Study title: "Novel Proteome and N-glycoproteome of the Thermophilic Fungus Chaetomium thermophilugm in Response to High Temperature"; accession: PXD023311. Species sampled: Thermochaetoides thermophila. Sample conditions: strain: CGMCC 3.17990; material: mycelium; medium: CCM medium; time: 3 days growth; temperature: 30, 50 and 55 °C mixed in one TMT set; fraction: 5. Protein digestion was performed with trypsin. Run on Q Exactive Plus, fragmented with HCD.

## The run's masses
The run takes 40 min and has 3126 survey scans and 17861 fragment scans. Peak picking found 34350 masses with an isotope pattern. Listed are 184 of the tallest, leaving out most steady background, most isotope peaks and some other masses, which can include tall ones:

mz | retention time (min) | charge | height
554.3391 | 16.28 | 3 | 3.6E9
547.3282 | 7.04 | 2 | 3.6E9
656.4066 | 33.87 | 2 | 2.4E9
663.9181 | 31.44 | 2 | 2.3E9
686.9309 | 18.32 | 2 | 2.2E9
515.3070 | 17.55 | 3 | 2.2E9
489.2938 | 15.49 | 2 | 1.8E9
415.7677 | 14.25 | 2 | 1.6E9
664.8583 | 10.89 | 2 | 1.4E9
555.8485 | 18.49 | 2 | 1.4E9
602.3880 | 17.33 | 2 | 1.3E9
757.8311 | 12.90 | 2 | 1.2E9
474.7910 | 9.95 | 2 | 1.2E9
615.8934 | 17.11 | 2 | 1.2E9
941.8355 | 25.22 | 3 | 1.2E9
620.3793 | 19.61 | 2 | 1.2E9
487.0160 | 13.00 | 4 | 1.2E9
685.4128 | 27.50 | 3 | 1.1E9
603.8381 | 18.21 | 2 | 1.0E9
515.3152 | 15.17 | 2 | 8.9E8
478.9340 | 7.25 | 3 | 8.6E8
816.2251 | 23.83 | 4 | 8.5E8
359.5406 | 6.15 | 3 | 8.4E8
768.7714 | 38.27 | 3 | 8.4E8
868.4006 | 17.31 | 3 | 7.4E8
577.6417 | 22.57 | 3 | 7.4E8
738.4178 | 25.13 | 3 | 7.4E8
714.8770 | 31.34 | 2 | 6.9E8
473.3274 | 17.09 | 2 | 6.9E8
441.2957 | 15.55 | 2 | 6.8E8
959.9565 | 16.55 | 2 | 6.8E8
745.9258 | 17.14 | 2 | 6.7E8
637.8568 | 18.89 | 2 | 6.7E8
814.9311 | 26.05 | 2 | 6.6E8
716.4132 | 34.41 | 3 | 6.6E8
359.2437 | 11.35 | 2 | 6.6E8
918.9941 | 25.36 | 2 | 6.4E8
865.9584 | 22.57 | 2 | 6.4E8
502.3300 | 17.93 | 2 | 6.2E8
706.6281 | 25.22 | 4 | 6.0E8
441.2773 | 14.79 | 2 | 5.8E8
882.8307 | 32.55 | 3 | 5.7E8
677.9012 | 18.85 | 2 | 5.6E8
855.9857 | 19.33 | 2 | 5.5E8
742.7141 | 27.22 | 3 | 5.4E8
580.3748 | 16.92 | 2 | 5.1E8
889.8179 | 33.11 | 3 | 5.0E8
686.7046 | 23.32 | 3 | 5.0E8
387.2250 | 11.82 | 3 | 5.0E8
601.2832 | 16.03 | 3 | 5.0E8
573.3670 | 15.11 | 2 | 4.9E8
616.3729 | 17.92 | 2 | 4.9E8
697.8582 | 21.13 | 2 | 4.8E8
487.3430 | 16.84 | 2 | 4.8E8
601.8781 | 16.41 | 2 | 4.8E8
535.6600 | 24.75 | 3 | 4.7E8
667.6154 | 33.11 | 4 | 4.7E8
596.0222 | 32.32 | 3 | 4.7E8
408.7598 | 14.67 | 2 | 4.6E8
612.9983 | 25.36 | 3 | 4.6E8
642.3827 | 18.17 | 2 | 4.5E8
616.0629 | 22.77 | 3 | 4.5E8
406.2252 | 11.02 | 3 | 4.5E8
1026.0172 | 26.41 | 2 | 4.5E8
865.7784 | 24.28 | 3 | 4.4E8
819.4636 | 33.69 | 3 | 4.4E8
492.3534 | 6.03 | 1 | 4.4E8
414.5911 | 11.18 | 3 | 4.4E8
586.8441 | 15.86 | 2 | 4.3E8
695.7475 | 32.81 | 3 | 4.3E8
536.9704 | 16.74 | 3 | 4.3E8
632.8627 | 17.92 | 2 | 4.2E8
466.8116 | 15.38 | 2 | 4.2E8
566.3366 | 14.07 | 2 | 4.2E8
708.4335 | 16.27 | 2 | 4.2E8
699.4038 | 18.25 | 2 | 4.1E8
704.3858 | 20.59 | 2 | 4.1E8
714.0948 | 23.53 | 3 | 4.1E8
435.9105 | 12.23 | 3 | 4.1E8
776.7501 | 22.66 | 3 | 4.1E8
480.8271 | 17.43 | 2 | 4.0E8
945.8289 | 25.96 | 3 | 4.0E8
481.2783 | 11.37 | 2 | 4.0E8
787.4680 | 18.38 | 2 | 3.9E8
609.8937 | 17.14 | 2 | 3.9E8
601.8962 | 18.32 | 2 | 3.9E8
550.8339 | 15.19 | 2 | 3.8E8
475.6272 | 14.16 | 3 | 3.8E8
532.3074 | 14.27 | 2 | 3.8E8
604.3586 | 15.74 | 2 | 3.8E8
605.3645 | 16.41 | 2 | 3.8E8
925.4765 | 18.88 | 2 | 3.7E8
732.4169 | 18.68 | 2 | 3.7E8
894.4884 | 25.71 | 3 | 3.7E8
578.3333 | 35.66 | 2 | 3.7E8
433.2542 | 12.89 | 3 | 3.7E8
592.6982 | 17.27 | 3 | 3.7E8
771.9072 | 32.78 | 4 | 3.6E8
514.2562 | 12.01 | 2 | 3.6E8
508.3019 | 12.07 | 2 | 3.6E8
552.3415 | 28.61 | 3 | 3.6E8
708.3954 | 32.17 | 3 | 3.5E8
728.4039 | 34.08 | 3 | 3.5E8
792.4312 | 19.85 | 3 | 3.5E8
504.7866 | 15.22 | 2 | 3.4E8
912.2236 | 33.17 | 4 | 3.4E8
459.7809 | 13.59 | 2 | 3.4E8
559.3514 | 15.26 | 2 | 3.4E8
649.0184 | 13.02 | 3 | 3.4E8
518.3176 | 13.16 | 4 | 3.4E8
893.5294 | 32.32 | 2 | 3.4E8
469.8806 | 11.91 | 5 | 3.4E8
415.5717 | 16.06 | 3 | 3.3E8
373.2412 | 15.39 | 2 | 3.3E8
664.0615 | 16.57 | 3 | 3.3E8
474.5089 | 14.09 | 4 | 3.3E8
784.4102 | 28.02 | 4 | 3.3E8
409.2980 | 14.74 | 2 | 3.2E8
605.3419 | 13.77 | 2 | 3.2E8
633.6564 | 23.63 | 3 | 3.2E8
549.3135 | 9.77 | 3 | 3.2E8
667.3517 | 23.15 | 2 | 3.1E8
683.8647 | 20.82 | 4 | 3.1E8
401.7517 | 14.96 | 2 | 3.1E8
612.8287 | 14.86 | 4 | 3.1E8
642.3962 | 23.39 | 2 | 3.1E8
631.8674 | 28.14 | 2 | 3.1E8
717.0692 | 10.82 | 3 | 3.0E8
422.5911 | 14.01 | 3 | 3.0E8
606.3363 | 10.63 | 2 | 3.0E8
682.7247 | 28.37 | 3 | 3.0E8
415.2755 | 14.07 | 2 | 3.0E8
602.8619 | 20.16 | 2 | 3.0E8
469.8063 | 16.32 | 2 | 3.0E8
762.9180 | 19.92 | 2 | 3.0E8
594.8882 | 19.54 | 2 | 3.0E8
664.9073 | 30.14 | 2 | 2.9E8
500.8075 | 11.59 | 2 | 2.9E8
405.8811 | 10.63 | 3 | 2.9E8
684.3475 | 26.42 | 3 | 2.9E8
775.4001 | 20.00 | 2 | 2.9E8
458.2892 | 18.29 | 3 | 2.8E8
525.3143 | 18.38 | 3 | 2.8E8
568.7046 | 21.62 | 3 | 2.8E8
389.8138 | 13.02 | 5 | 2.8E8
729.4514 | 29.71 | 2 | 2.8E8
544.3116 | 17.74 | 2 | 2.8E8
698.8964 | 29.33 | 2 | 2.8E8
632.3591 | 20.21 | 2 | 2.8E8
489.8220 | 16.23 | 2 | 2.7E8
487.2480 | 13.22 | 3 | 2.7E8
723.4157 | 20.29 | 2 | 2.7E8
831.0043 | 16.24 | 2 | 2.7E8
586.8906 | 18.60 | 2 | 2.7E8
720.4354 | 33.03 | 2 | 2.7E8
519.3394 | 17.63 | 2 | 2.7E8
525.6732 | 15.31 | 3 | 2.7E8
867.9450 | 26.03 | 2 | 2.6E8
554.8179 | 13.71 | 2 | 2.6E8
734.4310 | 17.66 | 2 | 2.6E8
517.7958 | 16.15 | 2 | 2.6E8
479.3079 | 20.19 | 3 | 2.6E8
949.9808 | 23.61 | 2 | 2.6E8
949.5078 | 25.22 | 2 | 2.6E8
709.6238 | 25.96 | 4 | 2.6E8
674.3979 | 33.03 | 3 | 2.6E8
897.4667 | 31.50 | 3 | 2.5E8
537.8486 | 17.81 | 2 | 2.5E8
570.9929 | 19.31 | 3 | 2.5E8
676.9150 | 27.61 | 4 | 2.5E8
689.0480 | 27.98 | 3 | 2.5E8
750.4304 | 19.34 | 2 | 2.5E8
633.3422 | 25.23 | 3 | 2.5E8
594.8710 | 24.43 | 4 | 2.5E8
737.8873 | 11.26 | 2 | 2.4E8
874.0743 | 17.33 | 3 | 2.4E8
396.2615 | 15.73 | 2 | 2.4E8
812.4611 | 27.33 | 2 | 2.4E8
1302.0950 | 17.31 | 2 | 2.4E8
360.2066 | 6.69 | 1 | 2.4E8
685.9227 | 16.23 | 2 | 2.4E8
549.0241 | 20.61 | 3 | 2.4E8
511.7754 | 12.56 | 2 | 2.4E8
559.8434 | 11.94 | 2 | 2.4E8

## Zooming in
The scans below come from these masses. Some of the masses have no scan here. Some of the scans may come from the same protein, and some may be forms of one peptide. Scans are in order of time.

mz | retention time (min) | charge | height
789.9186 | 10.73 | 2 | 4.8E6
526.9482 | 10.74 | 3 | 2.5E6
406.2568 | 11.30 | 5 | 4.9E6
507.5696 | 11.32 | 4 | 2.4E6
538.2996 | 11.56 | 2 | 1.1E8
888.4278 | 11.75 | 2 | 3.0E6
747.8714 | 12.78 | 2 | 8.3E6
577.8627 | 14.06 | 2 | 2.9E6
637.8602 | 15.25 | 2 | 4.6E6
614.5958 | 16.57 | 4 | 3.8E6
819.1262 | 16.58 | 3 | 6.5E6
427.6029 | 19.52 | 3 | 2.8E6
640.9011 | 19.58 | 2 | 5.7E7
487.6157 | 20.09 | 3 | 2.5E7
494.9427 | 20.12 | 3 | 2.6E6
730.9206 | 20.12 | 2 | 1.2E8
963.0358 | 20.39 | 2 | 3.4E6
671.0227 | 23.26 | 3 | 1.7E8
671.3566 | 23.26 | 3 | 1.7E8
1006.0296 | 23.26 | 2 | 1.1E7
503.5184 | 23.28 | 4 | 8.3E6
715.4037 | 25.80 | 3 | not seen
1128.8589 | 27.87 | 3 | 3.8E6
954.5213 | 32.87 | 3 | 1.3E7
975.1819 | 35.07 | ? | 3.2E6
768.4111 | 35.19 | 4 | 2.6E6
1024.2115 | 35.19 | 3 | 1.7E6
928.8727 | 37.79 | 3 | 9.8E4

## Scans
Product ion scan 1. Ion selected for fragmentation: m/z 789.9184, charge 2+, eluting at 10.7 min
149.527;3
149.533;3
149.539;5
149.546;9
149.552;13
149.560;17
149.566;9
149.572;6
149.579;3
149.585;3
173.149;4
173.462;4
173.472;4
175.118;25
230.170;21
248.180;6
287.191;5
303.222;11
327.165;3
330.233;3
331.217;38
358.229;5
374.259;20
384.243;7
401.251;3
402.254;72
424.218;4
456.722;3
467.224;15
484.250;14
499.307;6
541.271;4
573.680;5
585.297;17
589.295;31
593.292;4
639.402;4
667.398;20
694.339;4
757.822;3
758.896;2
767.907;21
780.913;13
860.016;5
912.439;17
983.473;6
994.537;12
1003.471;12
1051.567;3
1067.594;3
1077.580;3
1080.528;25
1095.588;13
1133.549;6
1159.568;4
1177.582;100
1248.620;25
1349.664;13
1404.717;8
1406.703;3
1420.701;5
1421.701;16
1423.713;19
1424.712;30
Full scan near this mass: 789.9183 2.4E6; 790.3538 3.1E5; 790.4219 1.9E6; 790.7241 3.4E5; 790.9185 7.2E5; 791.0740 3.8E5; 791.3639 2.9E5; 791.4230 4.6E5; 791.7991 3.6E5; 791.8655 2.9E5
Peaks accounted for:
y1	175.118
cleaved tag	230.170
a1	303.222
b1	331.217
a2	374.259
b2-H2O	384.243
b2	402.254
y8(2+)	456.722
y4-NH3	467.224
y4	484.250
b3	499.307
y5	585.297
y11(2+)	589.295
int PPAPTE	593.292
a5	639.402
b5	667.398
p-H2O(2+)	780.913
y8	912.439
y9	983.473
b8	994.537
a9	1067.594
b9-H2O	1077.580
y10	1080.528
b9	1095.588
y11-H2O	1159.568
y11	1177.582
y12	1248.620
b12	1404.717
Peptide matches:
- (+229.16)-TAPPAPTETPPDR: 99%

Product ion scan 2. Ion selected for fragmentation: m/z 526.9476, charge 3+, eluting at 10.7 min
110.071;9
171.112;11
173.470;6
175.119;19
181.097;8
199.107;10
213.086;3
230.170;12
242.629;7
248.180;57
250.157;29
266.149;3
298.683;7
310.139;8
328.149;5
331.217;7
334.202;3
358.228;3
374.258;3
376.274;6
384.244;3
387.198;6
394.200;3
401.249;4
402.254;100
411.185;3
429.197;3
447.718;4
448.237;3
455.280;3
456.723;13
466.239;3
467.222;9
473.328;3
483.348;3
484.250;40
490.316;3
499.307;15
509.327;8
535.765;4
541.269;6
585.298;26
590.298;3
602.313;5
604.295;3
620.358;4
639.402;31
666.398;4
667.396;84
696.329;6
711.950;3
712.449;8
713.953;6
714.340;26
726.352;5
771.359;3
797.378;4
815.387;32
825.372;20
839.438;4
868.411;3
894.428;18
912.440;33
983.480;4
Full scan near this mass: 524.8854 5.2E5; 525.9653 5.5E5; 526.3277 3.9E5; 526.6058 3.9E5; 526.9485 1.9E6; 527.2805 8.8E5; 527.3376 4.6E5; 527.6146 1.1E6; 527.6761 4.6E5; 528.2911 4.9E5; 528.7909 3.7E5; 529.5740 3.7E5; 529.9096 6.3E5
Same neutral mass as scan 1, at another charge and at about the same time. The peaks in common include that scan's b3, b5, y1, y4, y5, y8, y8(2+) and y9.
Peaks accounted for:
int PT-CO	171.112
y1	175.119
int PT-H2O	181.097
int PT	199.107
int PD	213.086
cleaved tag	230.170
y4(2+)	242.629
int APP	266.149
int PPD	310.139
int PTE	328.149
b1	331.217
a2	374.258
b2-H2O	384.244
y3	387.198
b2	402.254
int TPPD	411.185
int PTET	429.197
y8-H2O(2+)	447.718
y8(2+)	456.723
y4-H2O	466.239
y4-NH3	467.222
y4	484.250
b3	499.307
y5	585.298
a5	639.402
b5	667.396
y6-H2O	696.329
y6	714.340
y7-H2O	797.378
y7	815.387
y8-H2O	894.428
y8	912.440
y9	983.480
Peptide matches:
- (+229.16)-TAPPAPTETPPDR: 99%

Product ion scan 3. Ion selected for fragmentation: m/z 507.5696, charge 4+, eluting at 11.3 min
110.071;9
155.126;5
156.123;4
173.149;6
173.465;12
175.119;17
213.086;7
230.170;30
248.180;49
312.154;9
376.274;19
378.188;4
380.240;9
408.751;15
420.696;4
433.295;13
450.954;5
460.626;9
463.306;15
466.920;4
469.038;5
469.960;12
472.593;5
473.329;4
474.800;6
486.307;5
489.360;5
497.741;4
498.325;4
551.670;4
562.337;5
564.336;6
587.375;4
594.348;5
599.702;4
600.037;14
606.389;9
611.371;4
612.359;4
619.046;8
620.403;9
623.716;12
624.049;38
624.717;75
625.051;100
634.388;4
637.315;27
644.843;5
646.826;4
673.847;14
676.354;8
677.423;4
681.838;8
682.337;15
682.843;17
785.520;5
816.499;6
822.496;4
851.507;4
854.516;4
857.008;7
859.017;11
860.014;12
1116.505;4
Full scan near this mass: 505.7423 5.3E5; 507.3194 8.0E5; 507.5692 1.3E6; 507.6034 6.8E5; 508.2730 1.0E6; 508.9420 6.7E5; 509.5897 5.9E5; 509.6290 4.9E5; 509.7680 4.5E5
Peaks accounted for:
imm(H)	110.071
cleaved tag	230.170
y1	376.274
b3(2+)	408.751
b6(3+)	469.960
b4(2+)	587.375
y6(2+)	606.389
y3	620.403
b3	816.499
y5	854.516
Peptide matches:
- (+229.16)-K(+229.16)GD(+57.02)K(+229.16)PHLMK(+229.16): 40%

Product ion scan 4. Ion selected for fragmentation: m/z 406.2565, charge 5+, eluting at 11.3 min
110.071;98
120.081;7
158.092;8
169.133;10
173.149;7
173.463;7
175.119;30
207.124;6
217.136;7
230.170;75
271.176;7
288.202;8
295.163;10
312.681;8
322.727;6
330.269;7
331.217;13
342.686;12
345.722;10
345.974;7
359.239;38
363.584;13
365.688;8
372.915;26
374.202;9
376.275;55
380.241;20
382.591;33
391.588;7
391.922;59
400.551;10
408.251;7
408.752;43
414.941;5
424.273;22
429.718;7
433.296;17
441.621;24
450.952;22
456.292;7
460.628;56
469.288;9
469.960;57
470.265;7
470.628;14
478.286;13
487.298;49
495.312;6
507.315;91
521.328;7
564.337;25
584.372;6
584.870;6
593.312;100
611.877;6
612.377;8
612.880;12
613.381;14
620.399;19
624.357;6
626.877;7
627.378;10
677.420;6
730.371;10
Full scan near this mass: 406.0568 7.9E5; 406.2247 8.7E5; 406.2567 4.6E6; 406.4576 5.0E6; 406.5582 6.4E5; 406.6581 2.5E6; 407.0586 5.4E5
Peaks accounted for:
imm(H)	110.071
cleaved tag	230.170
b2(2+)	322.727
b4(3+)	372.915
y1	376.275
b3(2+)	380.241
b6(3+)	469.960
y2	507.315
y3	620.399
Peptide matches:
- (+229.16)-K(+229.16)GDK(+229.16)PH(+57.02)LMK(+229.16): 55%
- (+229.16)-K(+229.16)GD(+57.02)K(+229.16)PHLMK(+229.16): 15%

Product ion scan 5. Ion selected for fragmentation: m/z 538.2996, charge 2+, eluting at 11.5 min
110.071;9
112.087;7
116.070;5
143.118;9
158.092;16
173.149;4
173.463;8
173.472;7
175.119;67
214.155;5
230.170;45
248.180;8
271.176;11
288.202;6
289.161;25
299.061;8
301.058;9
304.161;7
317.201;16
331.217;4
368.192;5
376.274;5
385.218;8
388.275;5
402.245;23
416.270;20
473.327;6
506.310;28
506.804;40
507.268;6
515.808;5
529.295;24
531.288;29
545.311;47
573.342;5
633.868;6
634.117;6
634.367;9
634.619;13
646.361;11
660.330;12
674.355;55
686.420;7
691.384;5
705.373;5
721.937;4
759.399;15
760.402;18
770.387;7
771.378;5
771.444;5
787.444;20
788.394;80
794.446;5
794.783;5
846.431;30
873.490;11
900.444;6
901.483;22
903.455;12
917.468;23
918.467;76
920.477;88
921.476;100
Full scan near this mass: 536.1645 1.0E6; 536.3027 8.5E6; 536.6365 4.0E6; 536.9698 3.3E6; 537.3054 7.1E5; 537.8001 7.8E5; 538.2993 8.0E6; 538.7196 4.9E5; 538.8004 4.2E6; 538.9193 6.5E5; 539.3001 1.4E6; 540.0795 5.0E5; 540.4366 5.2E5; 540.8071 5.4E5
Peaks accounted for:
imm(R-NH3)	112.087
y1-NH3	158.092
y1	175.119
cleaved tag	230.170
y2-NH3	271.176
y2	288.202
b1	317.201
y3-NH3	385.218
a2	388.275
y3	402.245
b2	416.270
p-H2O(2+)	529.295
y4	531.288
b3	545.311
a4	646.361
y5	660.330
b4	674.355
y6	759.399
a5	760.402
b5-H2O	770.387
b5-NH3	771.378
b5	788.394
a6	873.490
b6	901.483
Peptide matches:
- (+229.16)-SVEENLR: 99%

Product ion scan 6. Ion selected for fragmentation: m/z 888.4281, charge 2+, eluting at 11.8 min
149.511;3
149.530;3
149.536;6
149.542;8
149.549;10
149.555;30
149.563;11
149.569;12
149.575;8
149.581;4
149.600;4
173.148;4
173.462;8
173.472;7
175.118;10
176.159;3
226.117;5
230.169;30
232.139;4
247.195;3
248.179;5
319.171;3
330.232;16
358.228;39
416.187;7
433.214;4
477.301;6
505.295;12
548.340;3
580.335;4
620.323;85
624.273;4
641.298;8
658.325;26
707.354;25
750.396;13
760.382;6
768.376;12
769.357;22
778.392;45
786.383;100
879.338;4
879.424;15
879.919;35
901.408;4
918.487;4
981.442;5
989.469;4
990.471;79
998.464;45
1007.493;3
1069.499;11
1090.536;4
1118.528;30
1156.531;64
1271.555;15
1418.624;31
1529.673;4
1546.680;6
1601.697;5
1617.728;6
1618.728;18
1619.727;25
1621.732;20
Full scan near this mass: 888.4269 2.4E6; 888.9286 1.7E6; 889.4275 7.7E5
Peaks accounted for:
y1	175.118
int QP	226.117
cleaved tag	230.169
y2	232.139
y3	319.171
a1	330.232
b1	358.228
y4-NH3	416.187
y4	433.214
a2	477.301
b2	505.295
b3	620.323
y6-NH3	641.298
y6	658.325
b4	707.354
a5	750.396
b5-H2O	760.382
y7-H2O	768.376
y7-NH3	769.357
b5	778.392
y7	786.383
p-H2O(2+)	879.424
p-NH3(2+)	879.919
y8	901.408
y9-NH3	981.442
b7	990.471
y9	998.464
y10	1069.499
a8	1090.536
b8	1118.528
y11	1156.531
y12	1271.555
y13	1418.624
Peptide matches:
- (+229.16)-QFDSAPDQPQNSGR: 99%

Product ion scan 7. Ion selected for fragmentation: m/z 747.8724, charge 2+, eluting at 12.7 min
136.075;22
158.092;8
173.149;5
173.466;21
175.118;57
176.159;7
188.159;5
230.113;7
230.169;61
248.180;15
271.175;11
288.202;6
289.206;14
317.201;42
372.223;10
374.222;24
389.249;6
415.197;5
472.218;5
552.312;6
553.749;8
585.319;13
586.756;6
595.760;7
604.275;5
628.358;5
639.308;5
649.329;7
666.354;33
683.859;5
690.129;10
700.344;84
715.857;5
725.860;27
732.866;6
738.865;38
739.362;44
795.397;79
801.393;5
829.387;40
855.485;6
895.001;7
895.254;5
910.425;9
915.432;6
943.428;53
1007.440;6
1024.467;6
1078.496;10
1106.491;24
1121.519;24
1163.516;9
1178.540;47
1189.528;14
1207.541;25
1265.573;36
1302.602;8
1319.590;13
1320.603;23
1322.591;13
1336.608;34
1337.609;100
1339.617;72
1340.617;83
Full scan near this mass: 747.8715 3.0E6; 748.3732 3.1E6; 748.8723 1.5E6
Peaks accounted for:
imm(Y)	136.075
y1-NH3	158.092
y1	175.118
cleaved tag	230.169
y2-NH3	271.175
y2	288.202
a1	289.206
b1	317.201
y3-NH3	372.223
b2	374.222
y3	389.249
y4	552.312
b4	585.319
y5-NH3	649.329
y5	666.354
b5	700.344
p-H2O(2+)	738.865
p-NH3(2+)	739.362
y6	795.397
a6	801.393
b6	829.387
y7	910.425
a7	915.432
b7	943.428
y8-NH3	1007.440
y8	1024.467
a8	1078.496
b8	1106.491
y9	1121.519
y10	1178.540
b9-H2O	1189.528
b9	1207.541
b10-H2O	1302.602
Peptide matches:
- (+229.16)-SGPNDENYTIR: 99%

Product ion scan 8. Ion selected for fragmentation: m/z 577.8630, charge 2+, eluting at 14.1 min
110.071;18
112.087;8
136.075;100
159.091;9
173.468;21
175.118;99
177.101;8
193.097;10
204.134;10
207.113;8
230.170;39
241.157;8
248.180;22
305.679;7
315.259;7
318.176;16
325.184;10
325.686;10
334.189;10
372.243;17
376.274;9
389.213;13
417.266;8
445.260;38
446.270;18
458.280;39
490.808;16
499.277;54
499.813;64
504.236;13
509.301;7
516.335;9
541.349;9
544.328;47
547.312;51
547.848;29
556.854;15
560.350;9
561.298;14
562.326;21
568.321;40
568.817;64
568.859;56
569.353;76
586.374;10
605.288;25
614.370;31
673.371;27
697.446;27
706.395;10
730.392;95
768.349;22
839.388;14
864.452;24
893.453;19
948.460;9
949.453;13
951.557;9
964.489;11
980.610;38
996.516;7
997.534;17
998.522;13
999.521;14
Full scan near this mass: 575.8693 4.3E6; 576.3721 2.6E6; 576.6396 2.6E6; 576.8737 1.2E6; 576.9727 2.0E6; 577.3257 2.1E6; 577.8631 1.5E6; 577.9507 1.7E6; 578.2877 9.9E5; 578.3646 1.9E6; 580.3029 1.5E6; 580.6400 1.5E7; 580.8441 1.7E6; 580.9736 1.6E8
Peaks accounted for: -
Peptide matches: unknown

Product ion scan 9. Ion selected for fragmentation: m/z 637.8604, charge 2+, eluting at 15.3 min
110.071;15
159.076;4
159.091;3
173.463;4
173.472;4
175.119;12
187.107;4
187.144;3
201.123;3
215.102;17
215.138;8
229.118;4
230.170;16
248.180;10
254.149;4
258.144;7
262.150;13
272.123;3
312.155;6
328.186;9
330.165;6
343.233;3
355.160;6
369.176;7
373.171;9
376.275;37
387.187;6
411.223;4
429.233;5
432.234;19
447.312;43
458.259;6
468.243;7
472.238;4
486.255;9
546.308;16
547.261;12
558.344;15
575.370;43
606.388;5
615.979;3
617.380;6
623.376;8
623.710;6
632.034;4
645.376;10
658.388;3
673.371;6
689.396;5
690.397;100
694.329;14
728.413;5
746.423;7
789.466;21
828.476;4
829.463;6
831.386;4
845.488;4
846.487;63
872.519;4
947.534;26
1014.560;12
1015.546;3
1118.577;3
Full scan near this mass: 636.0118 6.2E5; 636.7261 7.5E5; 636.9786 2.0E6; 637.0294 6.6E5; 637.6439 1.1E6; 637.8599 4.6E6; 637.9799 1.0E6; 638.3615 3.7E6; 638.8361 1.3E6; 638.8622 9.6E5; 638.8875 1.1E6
Peaks accounted for:
int TG	159.076
a2	187.107
int LT-CO	187.144
int DL-CO	201.123
b2	215.102
int LT	215.138
int DL	229.118
cleaved tag	230.170
int TGV	258.144
int GVD	272.123
int DLT-H2O	312.155
b3	328.186
int DLT	330.165
int TGVD	373.171
y1	376.275
int DLTG	387.187
b4-H2O	411.223
b4	429.233
y2	447.312
a5	458.259
b5-H2O	468.243
b5	486.255
y3-NH3	558.344
y3	575.370
y4-NH3	673.371
y4	690.397
y5	789.466
y6-H2O	828.476
y6-NH3	829.463
y6	846.487
y7	947.534
Peptide matches:
- VDLTGVDQAK(+229.16): 99%

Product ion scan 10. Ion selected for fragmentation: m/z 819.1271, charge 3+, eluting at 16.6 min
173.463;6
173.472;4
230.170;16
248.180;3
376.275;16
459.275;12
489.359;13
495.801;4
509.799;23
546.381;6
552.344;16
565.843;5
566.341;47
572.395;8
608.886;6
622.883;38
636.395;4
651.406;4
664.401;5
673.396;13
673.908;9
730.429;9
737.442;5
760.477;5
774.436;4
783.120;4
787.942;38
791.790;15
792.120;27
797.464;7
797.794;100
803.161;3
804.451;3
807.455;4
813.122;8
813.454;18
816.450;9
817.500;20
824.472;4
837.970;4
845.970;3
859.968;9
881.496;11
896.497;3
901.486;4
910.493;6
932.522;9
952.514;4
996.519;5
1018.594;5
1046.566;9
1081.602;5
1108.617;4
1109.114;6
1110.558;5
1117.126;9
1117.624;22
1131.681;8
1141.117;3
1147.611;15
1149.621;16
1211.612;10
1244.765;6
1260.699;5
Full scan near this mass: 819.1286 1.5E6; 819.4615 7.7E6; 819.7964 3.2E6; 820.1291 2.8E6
Peaks accounted for:
cleaved tag	230.170
y1	376.275
b5(2+)	459.275
y2	489.359
b6(2+)	509.799
b7(2+)	566.341
y3-CH4SO	572.395
b8(2+)	622.883
y3	636.395
b9-H2O(2+)	664.401
b10(2+)	730.429
y4	737.442
y5-CH4SO	760.477
b11(2+)	787.942
p-CH4SO(3+)	797.794
y5-NH3	807.455
p-H2O(3+)	813.122
p-NH3(3+)	813.454
b12(2+)	816.450
y6-CH4SO	817.500
y5	824.472
b13(2+)	859.968
y6	881.496
b14-H2O(2+)	901.486
b14(2+)	910.493
y7-CH4SO	932.522
y7	996.519
b6	1018.594
y8-CH4SO	1046.566
y8	1110.558
b7	1131.681
y9-CH4SO	1147.611
y9	1211.612
b8	1244.765
y10-CH4SO	1260.699
Peptide matches:
- (+229.16)-SGK(+229.16)GETIITNDGSTM(+15.99)LK(+229.16): 99%

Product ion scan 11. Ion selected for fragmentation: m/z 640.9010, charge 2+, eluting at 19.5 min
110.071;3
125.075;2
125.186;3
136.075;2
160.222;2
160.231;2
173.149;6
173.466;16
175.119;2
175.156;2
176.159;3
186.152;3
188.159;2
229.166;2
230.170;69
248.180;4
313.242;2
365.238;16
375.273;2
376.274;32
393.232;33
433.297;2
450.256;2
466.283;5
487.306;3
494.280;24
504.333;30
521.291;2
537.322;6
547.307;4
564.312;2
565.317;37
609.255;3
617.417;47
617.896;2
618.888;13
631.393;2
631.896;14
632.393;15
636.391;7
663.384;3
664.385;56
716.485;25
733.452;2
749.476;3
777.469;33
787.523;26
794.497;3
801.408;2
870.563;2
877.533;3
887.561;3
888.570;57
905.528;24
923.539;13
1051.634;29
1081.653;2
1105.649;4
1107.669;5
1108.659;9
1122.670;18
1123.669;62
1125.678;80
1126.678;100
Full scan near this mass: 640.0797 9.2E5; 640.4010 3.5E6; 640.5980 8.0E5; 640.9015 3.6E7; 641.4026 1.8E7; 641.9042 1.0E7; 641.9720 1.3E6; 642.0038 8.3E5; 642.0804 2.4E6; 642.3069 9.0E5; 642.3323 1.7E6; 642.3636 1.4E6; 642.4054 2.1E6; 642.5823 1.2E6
Peaks accounted for:
imm(Y)	136.075
cleaved tag	230.170
a1	365.238
y1	376.274
b1	393.232
a2	466.283
y2-NH3	487.306
b2	494.280
y2	504.333
a3	537.322
b3-H2O	547.307
b3	565.317
y3	617.417
p-H2O(2+)	631.896
p-NH3(2+)	632.393
a4	636.391
b4	664.385
y4	716.485
a5	749.476
b5	777.469
y5	787.523
y6-H2O	870.563
a6	877.533
y6	888.570
b6	905.528
Peptide matches:
- (+229.16)-YTAVLQK(+229.16): 99%

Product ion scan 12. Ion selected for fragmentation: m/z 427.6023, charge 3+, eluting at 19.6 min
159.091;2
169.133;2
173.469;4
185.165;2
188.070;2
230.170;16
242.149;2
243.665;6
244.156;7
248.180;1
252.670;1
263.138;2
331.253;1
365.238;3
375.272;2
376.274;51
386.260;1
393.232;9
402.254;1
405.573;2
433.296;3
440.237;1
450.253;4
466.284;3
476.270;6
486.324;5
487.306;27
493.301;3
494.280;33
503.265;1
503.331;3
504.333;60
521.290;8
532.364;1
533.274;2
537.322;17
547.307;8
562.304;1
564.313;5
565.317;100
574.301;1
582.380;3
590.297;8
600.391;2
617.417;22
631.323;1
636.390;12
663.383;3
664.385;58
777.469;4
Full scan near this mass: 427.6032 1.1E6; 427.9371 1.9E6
The same neutral mass as scan 11, at another charge and at about the same time. The peaks in common include that scan's b1, b2, b3, b4, b5, y1, y2 and y3.
Peaks accounted for:
cleaved tag	230.170
int LQ	242.149
y2-NH3(2+)	244.156
y2(2+)	252.670
a1	365.238
y1	376.274
b1	393.232
a2	466.284
b2-H2O	476.270
y2-H2O	486.324
y2-NH3	487.306
b2	494.280
y2	504.333
a3	537.322
b3-H2O	547.307
b3	565.317
y3-NH3	600.391
y3	617.417
a4	636.390
b4	664.385
b5	777.469
Peptide matches:
- (+229.16)-YTAVLQK(+229.16): 99%

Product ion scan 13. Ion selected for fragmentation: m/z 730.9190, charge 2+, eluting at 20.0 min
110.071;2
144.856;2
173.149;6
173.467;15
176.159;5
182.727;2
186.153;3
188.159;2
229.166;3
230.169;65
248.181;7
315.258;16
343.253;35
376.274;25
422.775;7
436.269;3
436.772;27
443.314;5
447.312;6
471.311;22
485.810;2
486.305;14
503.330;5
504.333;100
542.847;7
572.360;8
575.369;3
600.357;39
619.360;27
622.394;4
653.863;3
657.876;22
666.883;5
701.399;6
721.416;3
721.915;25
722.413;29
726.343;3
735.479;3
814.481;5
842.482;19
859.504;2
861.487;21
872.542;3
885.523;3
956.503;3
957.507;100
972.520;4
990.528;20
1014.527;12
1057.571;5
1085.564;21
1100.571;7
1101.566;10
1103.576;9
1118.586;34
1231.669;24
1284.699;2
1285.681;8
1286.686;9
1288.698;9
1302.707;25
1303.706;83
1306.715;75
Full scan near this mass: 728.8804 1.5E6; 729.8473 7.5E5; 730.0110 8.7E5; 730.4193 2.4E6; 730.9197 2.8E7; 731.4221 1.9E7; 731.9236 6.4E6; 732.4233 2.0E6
Peaks accounted for:
cleaved tag	230.169
a1	315.258
b1	343.253
y1	376.274
a2	443.314
y2	447.312
b2	471.311
y3	504.333
a3	572.360
b3	600.357
y4	619.360
p-H2O(2+)	721.915
p-NH3(2+)	722.413
a5	814.481
b5	842.482
y6	861.487
b6	957.507
y7-H2O	972.520
y7	990.528
b7	1014.527
a8	1057.571
b8	1085.564
y8-H2O	1100.571
y8-NH3	1101.566
y8	1118.586
Peptide matches:
- (+229.16)-LQEELDGAK(+229.16): 99%

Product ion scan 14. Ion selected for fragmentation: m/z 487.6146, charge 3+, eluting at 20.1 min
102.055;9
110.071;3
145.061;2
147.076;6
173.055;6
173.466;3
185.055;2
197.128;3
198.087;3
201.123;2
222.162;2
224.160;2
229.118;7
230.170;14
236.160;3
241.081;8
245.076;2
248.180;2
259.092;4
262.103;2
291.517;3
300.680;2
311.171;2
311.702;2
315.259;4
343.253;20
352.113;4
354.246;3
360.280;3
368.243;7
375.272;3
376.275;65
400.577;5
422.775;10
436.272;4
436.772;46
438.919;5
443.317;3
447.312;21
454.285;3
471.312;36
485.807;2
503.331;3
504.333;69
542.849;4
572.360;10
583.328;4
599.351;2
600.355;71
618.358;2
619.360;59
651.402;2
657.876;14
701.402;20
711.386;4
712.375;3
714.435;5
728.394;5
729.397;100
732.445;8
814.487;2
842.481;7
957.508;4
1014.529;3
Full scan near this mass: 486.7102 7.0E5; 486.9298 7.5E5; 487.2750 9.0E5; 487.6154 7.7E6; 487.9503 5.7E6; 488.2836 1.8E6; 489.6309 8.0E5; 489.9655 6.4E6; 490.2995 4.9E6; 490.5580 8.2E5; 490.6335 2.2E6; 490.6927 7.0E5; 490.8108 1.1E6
The same neutral mass as scan 13, in a different charge state and at about the same time. Shared peaks include that scan's b3, b5, b6, b7, y1, y2, y3 and y4.
Peaks accounted for:
imm(E)	102.055
int DG-CO	145.061
int DG	173.055
int LD-CO	201.123
y2(2+)	224.160
int LD	229.118
cleaved tag	230.170
int EE-H2O	241.081
int EE	259.092
a1	315.259
b1	343.253
y1	376.275
a2	443.317
y2	447.312
b2-NH3	454.285
b2	471.312
y3	504.333
a3	572.360
b3-NH3	583.328
b3	600.355
y4	619.360
a4	701.402
b4-H2O	711.386
b4-NH3	712.375
y5-H2O	714.435
b4	729.397
y5	732.445
a5	814.487
b5	842.481
b6	957.508
b7	1014.529
Peptide matches:
- (+229.16)-LQEELDGAK(+229.16): 99%

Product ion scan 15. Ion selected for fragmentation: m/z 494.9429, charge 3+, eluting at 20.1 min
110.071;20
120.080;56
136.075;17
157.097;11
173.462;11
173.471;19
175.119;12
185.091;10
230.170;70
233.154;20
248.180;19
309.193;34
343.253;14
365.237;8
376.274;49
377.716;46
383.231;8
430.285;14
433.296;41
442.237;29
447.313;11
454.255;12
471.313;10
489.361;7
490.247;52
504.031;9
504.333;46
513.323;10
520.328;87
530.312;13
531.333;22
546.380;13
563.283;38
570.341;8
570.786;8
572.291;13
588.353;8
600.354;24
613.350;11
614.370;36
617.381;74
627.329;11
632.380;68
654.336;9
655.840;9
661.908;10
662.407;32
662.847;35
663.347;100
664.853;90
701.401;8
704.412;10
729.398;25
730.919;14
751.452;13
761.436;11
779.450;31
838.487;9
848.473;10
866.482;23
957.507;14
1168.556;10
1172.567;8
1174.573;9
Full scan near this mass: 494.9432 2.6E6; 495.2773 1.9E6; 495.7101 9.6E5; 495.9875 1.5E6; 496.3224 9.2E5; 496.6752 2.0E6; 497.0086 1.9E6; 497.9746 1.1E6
Peaks accounted for: -
Peptide matches: unassigned

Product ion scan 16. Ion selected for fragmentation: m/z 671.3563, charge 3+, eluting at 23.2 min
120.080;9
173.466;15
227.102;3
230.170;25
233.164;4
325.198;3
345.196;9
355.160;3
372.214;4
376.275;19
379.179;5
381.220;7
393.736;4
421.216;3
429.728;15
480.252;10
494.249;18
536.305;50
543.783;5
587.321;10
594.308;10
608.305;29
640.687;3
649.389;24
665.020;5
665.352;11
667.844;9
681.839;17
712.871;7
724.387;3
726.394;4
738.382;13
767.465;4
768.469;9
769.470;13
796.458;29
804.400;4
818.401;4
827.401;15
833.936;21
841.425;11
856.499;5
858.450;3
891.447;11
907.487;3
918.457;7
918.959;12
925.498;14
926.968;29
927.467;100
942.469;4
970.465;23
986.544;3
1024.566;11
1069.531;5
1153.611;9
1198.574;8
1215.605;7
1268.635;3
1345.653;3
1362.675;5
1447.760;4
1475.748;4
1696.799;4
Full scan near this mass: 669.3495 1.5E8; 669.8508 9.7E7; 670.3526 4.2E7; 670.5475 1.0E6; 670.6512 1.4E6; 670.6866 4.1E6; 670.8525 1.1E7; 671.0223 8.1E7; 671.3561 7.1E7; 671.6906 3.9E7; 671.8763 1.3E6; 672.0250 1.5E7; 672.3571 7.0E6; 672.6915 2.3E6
Peaks accounted for:
imm(F)	120.080
cleaved tag	230.170
y3(2+)	325.198
b1	345.196
b4(2+)	372.214
y1	376.275
b5-NH3(2+)	421.216
b5(2+)	429.728
b6(2+)	494.249
y2	536.305
b7(2+)	543.783
b3	587.321
b8(2+)	608.305
y3	649.389
p-H2O(3+)	665.020
p-NH3(3+)	665.352
b9(2+)	681.839
y9(2+)	712.871
b4-NH3	726.394
b10(2+)	738.382
y4	796.458
b11(2+)	818.401
y11(2+)	833.936
b5-NH3	841.425
b5	858.450
y5-H2O	907.487
y5	925.498
b6-NH3	970.465
y6	1024.566
b7-NH3	1069.531
y7	1153.611
b8-NH3	1198.574
b8	1215.605
y8	1268.635
b9-NH3	1345.653
b9	1362.675
a10	1447.760
b10	1475.748
Peptide matches:
- (+229.16)-DIERDEVEFIC(+57.02)K(+229.16) with an M+1 precursor: 99%

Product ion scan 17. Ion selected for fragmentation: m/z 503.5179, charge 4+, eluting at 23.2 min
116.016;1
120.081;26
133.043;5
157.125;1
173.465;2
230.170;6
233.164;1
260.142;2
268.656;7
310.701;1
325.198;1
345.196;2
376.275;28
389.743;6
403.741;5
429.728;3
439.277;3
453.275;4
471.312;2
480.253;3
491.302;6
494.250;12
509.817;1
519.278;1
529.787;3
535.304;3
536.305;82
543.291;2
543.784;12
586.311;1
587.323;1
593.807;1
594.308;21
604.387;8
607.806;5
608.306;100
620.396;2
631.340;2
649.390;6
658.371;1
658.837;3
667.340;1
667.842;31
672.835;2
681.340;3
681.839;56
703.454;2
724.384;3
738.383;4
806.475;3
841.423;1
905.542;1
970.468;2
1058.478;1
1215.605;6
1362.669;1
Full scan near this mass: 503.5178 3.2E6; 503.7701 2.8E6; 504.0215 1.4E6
Peaks accounted for:
imm(F)	120.081
imm(C(cam))	133.043
cleaved tag	230.170
y2-NH3(2+)	260.142
y2(2+)	268.656
y3(2+)	325.198
b1	345.196
y1	376.275
b5(2+)	429.728
b6(2+)	494.250
y2-NH3	519.278
y2	536.305
b7(2+)	543.784
b3	587.323
b8(2+)	608.306
y3	649.390
b9-H2O(2+)	672.835
b9(2+)	681.839
b10(2+)	738.383
b5-NH3	841.423
b6-NH3	970.468
b8	1215.605
b9	1362.669
Peptide matches:
- (+229.16)-DIERDEVEFIC(+57.02)K(+229.16): 99%

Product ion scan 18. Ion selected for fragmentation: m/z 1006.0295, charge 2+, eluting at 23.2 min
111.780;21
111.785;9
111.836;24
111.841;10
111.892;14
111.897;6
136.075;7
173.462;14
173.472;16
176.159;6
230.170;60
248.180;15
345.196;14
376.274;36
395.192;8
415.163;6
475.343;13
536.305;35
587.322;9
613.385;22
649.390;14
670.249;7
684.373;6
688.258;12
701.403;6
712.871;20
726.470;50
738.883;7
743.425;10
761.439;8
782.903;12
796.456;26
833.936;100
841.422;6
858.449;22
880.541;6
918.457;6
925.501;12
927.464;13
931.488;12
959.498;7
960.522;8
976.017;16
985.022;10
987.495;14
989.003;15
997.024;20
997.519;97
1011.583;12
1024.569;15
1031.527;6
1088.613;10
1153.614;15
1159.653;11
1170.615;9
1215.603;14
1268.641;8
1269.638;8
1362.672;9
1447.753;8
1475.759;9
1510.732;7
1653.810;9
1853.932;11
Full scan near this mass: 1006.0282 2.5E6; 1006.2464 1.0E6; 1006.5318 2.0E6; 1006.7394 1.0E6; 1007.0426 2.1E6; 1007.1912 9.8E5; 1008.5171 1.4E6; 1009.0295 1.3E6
The same neutral mass as scan 17, at another charge and at about the same time. The peaks in common include that scan's b1, b3, b8, b9, y1, y2 and y3.
Peaks accounted for:
cleaved tag	230.170
b1	345.196
y1	376.274
y2	536.305
b3	587.322
y3	649.390
y9(2+)	712.871
b4	743.425
y4	796.456
y11(2+)	833.936
b5-NH3	841.422
b5	858.449
y5	925.501
a6	959.498
b6	987.495
p-H2O(2+)	997.024
p-NH3(2+)	997.519
y6	1024.569
y7	1153.614
b8	1215.603
y8	1268.641
y8 13C	1269.638
b9	1362.672
a10	1447.753
b10	1475.759
Peptide matches:
- (+229.16)-DIERDEVEFIC(+57.02)K(+229.16): 99%

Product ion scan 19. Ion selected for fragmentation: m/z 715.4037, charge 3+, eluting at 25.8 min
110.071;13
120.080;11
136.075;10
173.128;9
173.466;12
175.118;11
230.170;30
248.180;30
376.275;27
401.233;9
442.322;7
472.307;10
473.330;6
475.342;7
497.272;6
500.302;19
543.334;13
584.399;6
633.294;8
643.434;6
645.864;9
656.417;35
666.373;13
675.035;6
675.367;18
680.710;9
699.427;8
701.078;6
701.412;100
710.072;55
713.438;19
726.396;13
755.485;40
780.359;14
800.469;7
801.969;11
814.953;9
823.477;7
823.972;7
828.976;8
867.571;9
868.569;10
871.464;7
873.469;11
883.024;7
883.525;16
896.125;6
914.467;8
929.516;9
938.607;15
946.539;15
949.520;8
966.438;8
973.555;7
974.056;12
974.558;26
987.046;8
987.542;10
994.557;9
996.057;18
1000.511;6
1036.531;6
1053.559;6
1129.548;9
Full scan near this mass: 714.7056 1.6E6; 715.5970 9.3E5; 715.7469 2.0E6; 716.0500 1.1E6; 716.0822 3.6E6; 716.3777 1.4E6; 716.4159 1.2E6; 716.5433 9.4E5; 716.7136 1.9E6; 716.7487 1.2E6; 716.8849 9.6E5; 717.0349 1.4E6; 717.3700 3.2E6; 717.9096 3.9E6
Peaks accounted for: -
Peptide matches: no peptide assigned

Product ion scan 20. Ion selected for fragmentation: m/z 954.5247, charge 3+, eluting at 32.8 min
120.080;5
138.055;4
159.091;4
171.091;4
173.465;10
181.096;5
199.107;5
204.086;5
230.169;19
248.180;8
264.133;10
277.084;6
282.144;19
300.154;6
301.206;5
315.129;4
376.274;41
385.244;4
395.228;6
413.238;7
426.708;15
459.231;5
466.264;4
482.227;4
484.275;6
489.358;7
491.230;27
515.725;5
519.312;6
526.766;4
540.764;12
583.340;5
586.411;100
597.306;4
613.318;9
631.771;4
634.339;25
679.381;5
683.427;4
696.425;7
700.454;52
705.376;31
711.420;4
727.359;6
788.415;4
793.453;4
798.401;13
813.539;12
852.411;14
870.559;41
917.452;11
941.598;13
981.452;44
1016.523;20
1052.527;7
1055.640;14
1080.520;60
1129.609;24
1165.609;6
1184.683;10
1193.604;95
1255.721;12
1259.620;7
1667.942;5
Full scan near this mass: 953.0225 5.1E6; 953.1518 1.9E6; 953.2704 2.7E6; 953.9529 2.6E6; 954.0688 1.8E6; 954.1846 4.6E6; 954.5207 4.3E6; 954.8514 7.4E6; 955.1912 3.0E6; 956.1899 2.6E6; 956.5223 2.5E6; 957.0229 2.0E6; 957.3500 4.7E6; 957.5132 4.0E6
Peaks accounted for:
imm(F)	120.080
int PT-H2O	181.096
int PT	199.107
cleaved tag	230.169
int M(+15.99)E	277.084
int PTT-H2O	282.144
int PTT	300.154
b1	301.206
int AEN	315.129
y1	376.274
int IPTT	413.238
int PTTLA	484.275
y2	489.358
b3	519.312
y3	586.411
int PTTLAE	613.318
b4	634.339
y4-NH3	683.427
y4	700.454
b5	705.376
b6-CH4SO	788.415
y5	813.539
b6	852.411
y6	870.559
b7-CH4SO	917.452
y7	941.598
b7	981.452
b8-CH4SO	1016.523
a8	1052.527
y8	1055.640
b8	1080.520
b9-CH4SO	1129.609
a9	1165.609
y9	1184.683
b9	1193.604
y10	1255.721
y14	1667.942
Peptide matches:
- (+229.16)-AFADAM(+15.99)EVIPTTLAENAGLNPIK(+229.16) with an M+1 precursor: 99%

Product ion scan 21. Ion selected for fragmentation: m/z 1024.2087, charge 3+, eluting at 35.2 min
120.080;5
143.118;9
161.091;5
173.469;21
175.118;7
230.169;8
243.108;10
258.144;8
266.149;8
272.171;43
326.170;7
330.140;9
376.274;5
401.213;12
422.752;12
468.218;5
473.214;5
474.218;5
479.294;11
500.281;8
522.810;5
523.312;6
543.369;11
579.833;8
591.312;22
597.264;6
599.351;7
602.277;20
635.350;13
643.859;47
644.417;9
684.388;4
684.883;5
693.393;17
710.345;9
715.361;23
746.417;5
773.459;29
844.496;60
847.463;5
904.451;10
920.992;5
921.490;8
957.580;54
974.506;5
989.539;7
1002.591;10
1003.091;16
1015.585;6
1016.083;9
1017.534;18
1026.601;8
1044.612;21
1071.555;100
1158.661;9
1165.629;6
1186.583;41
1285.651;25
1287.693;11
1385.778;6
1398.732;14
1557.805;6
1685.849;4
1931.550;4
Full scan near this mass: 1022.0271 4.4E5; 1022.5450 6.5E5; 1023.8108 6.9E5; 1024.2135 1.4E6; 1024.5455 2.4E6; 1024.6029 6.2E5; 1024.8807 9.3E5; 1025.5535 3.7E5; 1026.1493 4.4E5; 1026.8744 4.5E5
Peaks accounted for:
imm(F)	120.080
y1	175.118
cleaved tag	230.169
int NQ	243.108
y2	272.171
int VEP	326.170
int SNQ	330.140
y3	401.213
int PNNF	473.214
y4	500.281
b3	543.369
y5	599.351
b4	644.417
y6	746.417
b5	773.459
b6	844.496
b7	957.580
y8	974.506
b8-H2O	1026.601
b8	1044.612
y9	1071.555
b9	1158.661
y10	1186.583
y11	1285.651
b11	1385.778
y12	1398.732
y15	1685.849
Peptide matches:
- (+229.16)-SILTEALSNQVESALVDPNNFVVEPR: 99%

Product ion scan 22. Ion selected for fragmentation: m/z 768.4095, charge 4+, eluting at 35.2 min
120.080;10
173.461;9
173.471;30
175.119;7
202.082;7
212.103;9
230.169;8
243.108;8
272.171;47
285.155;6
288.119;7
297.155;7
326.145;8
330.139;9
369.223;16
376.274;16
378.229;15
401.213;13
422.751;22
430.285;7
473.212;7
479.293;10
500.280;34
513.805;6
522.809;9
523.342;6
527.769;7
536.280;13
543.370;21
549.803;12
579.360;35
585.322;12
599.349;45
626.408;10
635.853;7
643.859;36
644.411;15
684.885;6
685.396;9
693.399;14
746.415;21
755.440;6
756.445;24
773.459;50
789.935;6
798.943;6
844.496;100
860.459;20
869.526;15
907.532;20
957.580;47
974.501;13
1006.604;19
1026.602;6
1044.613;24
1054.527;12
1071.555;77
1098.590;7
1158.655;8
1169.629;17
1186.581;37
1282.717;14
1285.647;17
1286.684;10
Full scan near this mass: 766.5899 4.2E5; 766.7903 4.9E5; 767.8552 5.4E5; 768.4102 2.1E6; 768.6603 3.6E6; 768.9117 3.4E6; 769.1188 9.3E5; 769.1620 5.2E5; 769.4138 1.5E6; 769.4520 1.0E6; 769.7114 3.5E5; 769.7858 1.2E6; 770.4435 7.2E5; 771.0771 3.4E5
The same neutral mass as scan 21, at another charge and at about the same time. Recurring here: that scan's y3, y4, y5, y6, y8, y9, y10 and y11.
Peaks accounted for:
imm(F)	120.080
y1	175.119
int SN	202.082
int PN	212.103
cleaved tag	230.169
int NQ	243.108
y2	272.171
int ESA	288.119
int PNN	326.145
int SNQ	330.139
y3	401.213
b2	430.285
int PNNF	473.212
y4	500.280
y9-NH3(2+)	527.769
y9(2+)	536.280
b3	543.370
y5	599.349
b4-H2O	626.408
b4	644.411
y6	746.415
b5	773.459
b6	844.496
y7	860.459
b7	957.580
y8	974.501
b8-H2O	1026.602
b8	1044.613
y9-NH3	1054.527
y9	1071.555
b9	1158.655
y10	1186.581
y11	1285.647
Peptide matches:
- (+229.16)-SILTEALSNQVESALVDPNNFVVEPR: 99%

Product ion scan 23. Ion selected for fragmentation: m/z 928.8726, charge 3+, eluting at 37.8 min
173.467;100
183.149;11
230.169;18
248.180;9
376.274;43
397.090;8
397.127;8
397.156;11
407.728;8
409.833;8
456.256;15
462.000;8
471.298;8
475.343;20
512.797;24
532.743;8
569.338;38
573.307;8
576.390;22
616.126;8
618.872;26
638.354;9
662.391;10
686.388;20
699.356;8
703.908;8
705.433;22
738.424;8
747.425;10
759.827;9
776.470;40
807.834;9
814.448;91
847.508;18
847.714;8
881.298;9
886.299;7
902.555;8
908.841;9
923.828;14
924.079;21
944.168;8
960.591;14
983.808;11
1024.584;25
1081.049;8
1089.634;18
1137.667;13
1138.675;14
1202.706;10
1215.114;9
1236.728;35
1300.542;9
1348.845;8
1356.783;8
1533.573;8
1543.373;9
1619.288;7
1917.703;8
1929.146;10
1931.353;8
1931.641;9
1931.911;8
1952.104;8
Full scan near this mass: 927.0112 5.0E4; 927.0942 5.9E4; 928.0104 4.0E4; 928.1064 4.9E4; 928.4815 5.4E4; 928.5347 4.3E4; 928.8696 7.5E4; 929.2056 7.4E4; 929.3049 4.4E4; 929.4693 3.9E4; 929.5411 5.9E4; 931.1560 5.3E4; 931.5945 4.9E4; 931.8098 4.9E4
Peaks accounted for:
cleaved tag	230.169
y1	376.274
y2	475.343
b3	573.307
y3	576.390
b4	686.388
y4	705.433
y5	776.470
b5	814.448
y6	847.508
y7	960.591
b7	1024.584
y8	1089.634
b8	1137.667
b8 13C	1138.675
y9	1202.706
b9	1236.728
Peptide matches:
- (+229.16)-EN(+0.98)VLQPLLVSTSAIELAAETVK(+229.16): 95%

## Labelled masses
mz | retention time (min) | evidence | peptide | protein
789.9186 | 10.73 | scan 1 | (+229.16)-TAPPAPTETPPDR | GLE1
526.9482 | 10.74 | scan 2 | (+229.16)-TAPPAPTETPPDR | GLE1
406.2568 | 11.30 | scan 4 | (+229.16)-K(+229.16)GDK(+229.16)PH(+57.02)LMK(+229.16) (uncertain) | 60S ribosomal protein L6 (G0S0D6), if the peptide is right
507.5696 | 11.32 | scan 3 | (+229.16)-K(+229.16)GD(+57.02)K(+229.16)PHLMK(+229.16) (only a guess) | 60S ribosomal protein L6 (G0S0D6), if the peptide is right
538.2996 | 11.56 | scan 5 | (+229.16)-SVEENLR | glutamate--tRNA ligase (G0S5P0)
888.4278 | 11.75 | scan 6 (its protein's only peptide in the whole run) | (+229.16)-QFDSAPDQPQNSGR | Uncharacterized protein (G0S3U3) (rests on one peptide)
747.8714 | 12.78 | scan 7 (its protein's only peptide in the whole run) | (+229.16)-SGPNDENYTIR | Uncharacterized protein (G0SGZ9) (rests on one peptide)
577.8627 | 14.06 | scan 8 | no label | -
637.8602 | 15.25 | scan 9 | VDLTGVDQAK(+229.16) | 60S ribosomal protein L6 (G0S0D6)
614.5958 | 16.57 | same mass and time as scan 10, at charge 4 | (+229.16)-SGK(+229.16)GETIITNDGSTM(+15.99)LK(+229.16) | T-complex protein 1 subunit delta (G0SBR0)
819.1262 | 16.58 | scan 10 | (+229.16)-SGK(+229.16)GETIITNDGSTM(+15.99)LK(+229.16) | T-complex protein 1 subunit delta (G0SBR0)
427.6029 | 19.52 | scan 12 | (+229.16)-YTAVLQK(+229.16) | glutamate--tRNA ligase (G0S5P0)
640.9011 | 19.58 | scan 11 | (+229.16)-YTAVLQK(+229.16) | glutamate--tRNA ligase (G0S5P0)
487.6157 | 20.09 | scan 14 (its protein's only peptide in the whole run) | (+229.16)-LQEELDGAK(+229.16) | V-SNARE coiled-coil homology domain-containing protein (G0S1U0) (rests on one peptide)
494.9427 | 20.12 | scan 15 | no label | -
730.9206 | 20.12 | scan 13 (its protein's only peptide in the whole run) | (+229.16)-LQEELDGAK(+229.16) | V-SNARE coiled-coil homology domain-containing protein (G0S1U0) (rests on one peptide)
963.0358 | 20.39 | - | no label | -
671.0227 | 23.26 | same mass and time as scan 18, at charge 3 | (+229.16)-DIERDEVEFIC(+57.02)K(+229.16) | T-complex protein 1 subunit delta (G0SBR0)
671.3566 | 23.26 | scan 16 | (+229.16)-DIERDEVEFIC(+57.02)K(+229.16) with an M+1 precursor | T-complex protein 1 subunit delta (G0SBR0)
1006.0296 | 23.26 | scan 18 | (+229.16)-DIERDEVEFIC(+57.02)K(+229.16) | T-complex protein 1 subunit delta (G0SBR0)
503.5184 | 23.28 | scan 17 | (+229.16)-DIERDEVEFIC(+57.02)K(+229.16) | T-complex protein 1 subunit delta (G0SBR0)
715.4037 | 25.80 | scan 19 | no label | -
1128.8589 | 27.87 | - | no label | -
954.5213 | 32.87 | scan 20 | (+229.16)-AFADAM(+15.99)EVIPTTLAENAGLNPIK(+229.16) with an M+1 precursor | T-complex protein 1 subunit delta (G0SBR0)
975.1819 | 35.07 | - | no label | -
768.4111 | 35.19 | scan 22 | (+229.16)-SILTEALSNQVESALVDPNNFVVEPR | GLE1
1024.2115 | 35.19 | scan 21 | (+229.16)-SILTEALSNQVESALVDPNNFVVEPR | GLE1
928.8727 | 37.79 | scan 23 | (+229.16)-EN(+0.98)VLQPLLVSTSAIELAAETVK(+229.16) | T-complex protein 1 subunit delta (G0SBR0)

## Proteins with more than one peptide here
- Scans 1, 2, 21 and 22: 2 peptides of mRNA export factor GLE1 (GLE1, G0S7F3, Chaetomium thermophilum). These scans cover residues 204-216 and 276-301 of its 529 residues.
- Scans 5, 11 and 12: 2 peptides of glutamate--tRNA ligase (CTHT_0024950, G0S5P0, Chaetomium thermophilum). These scans cover residues 239-245 and 432-438 of its 637 residues.
- Scans 10, 16, 17, 18, 20 and 23: 4 peptides of T-complex protein 1 subunit delta (CTHT_0054460, G0SBR0, Chaetomium thermophilum). These scans cover residues 79-95, 345-356, 470-492 and 524-545 of its 557 residues.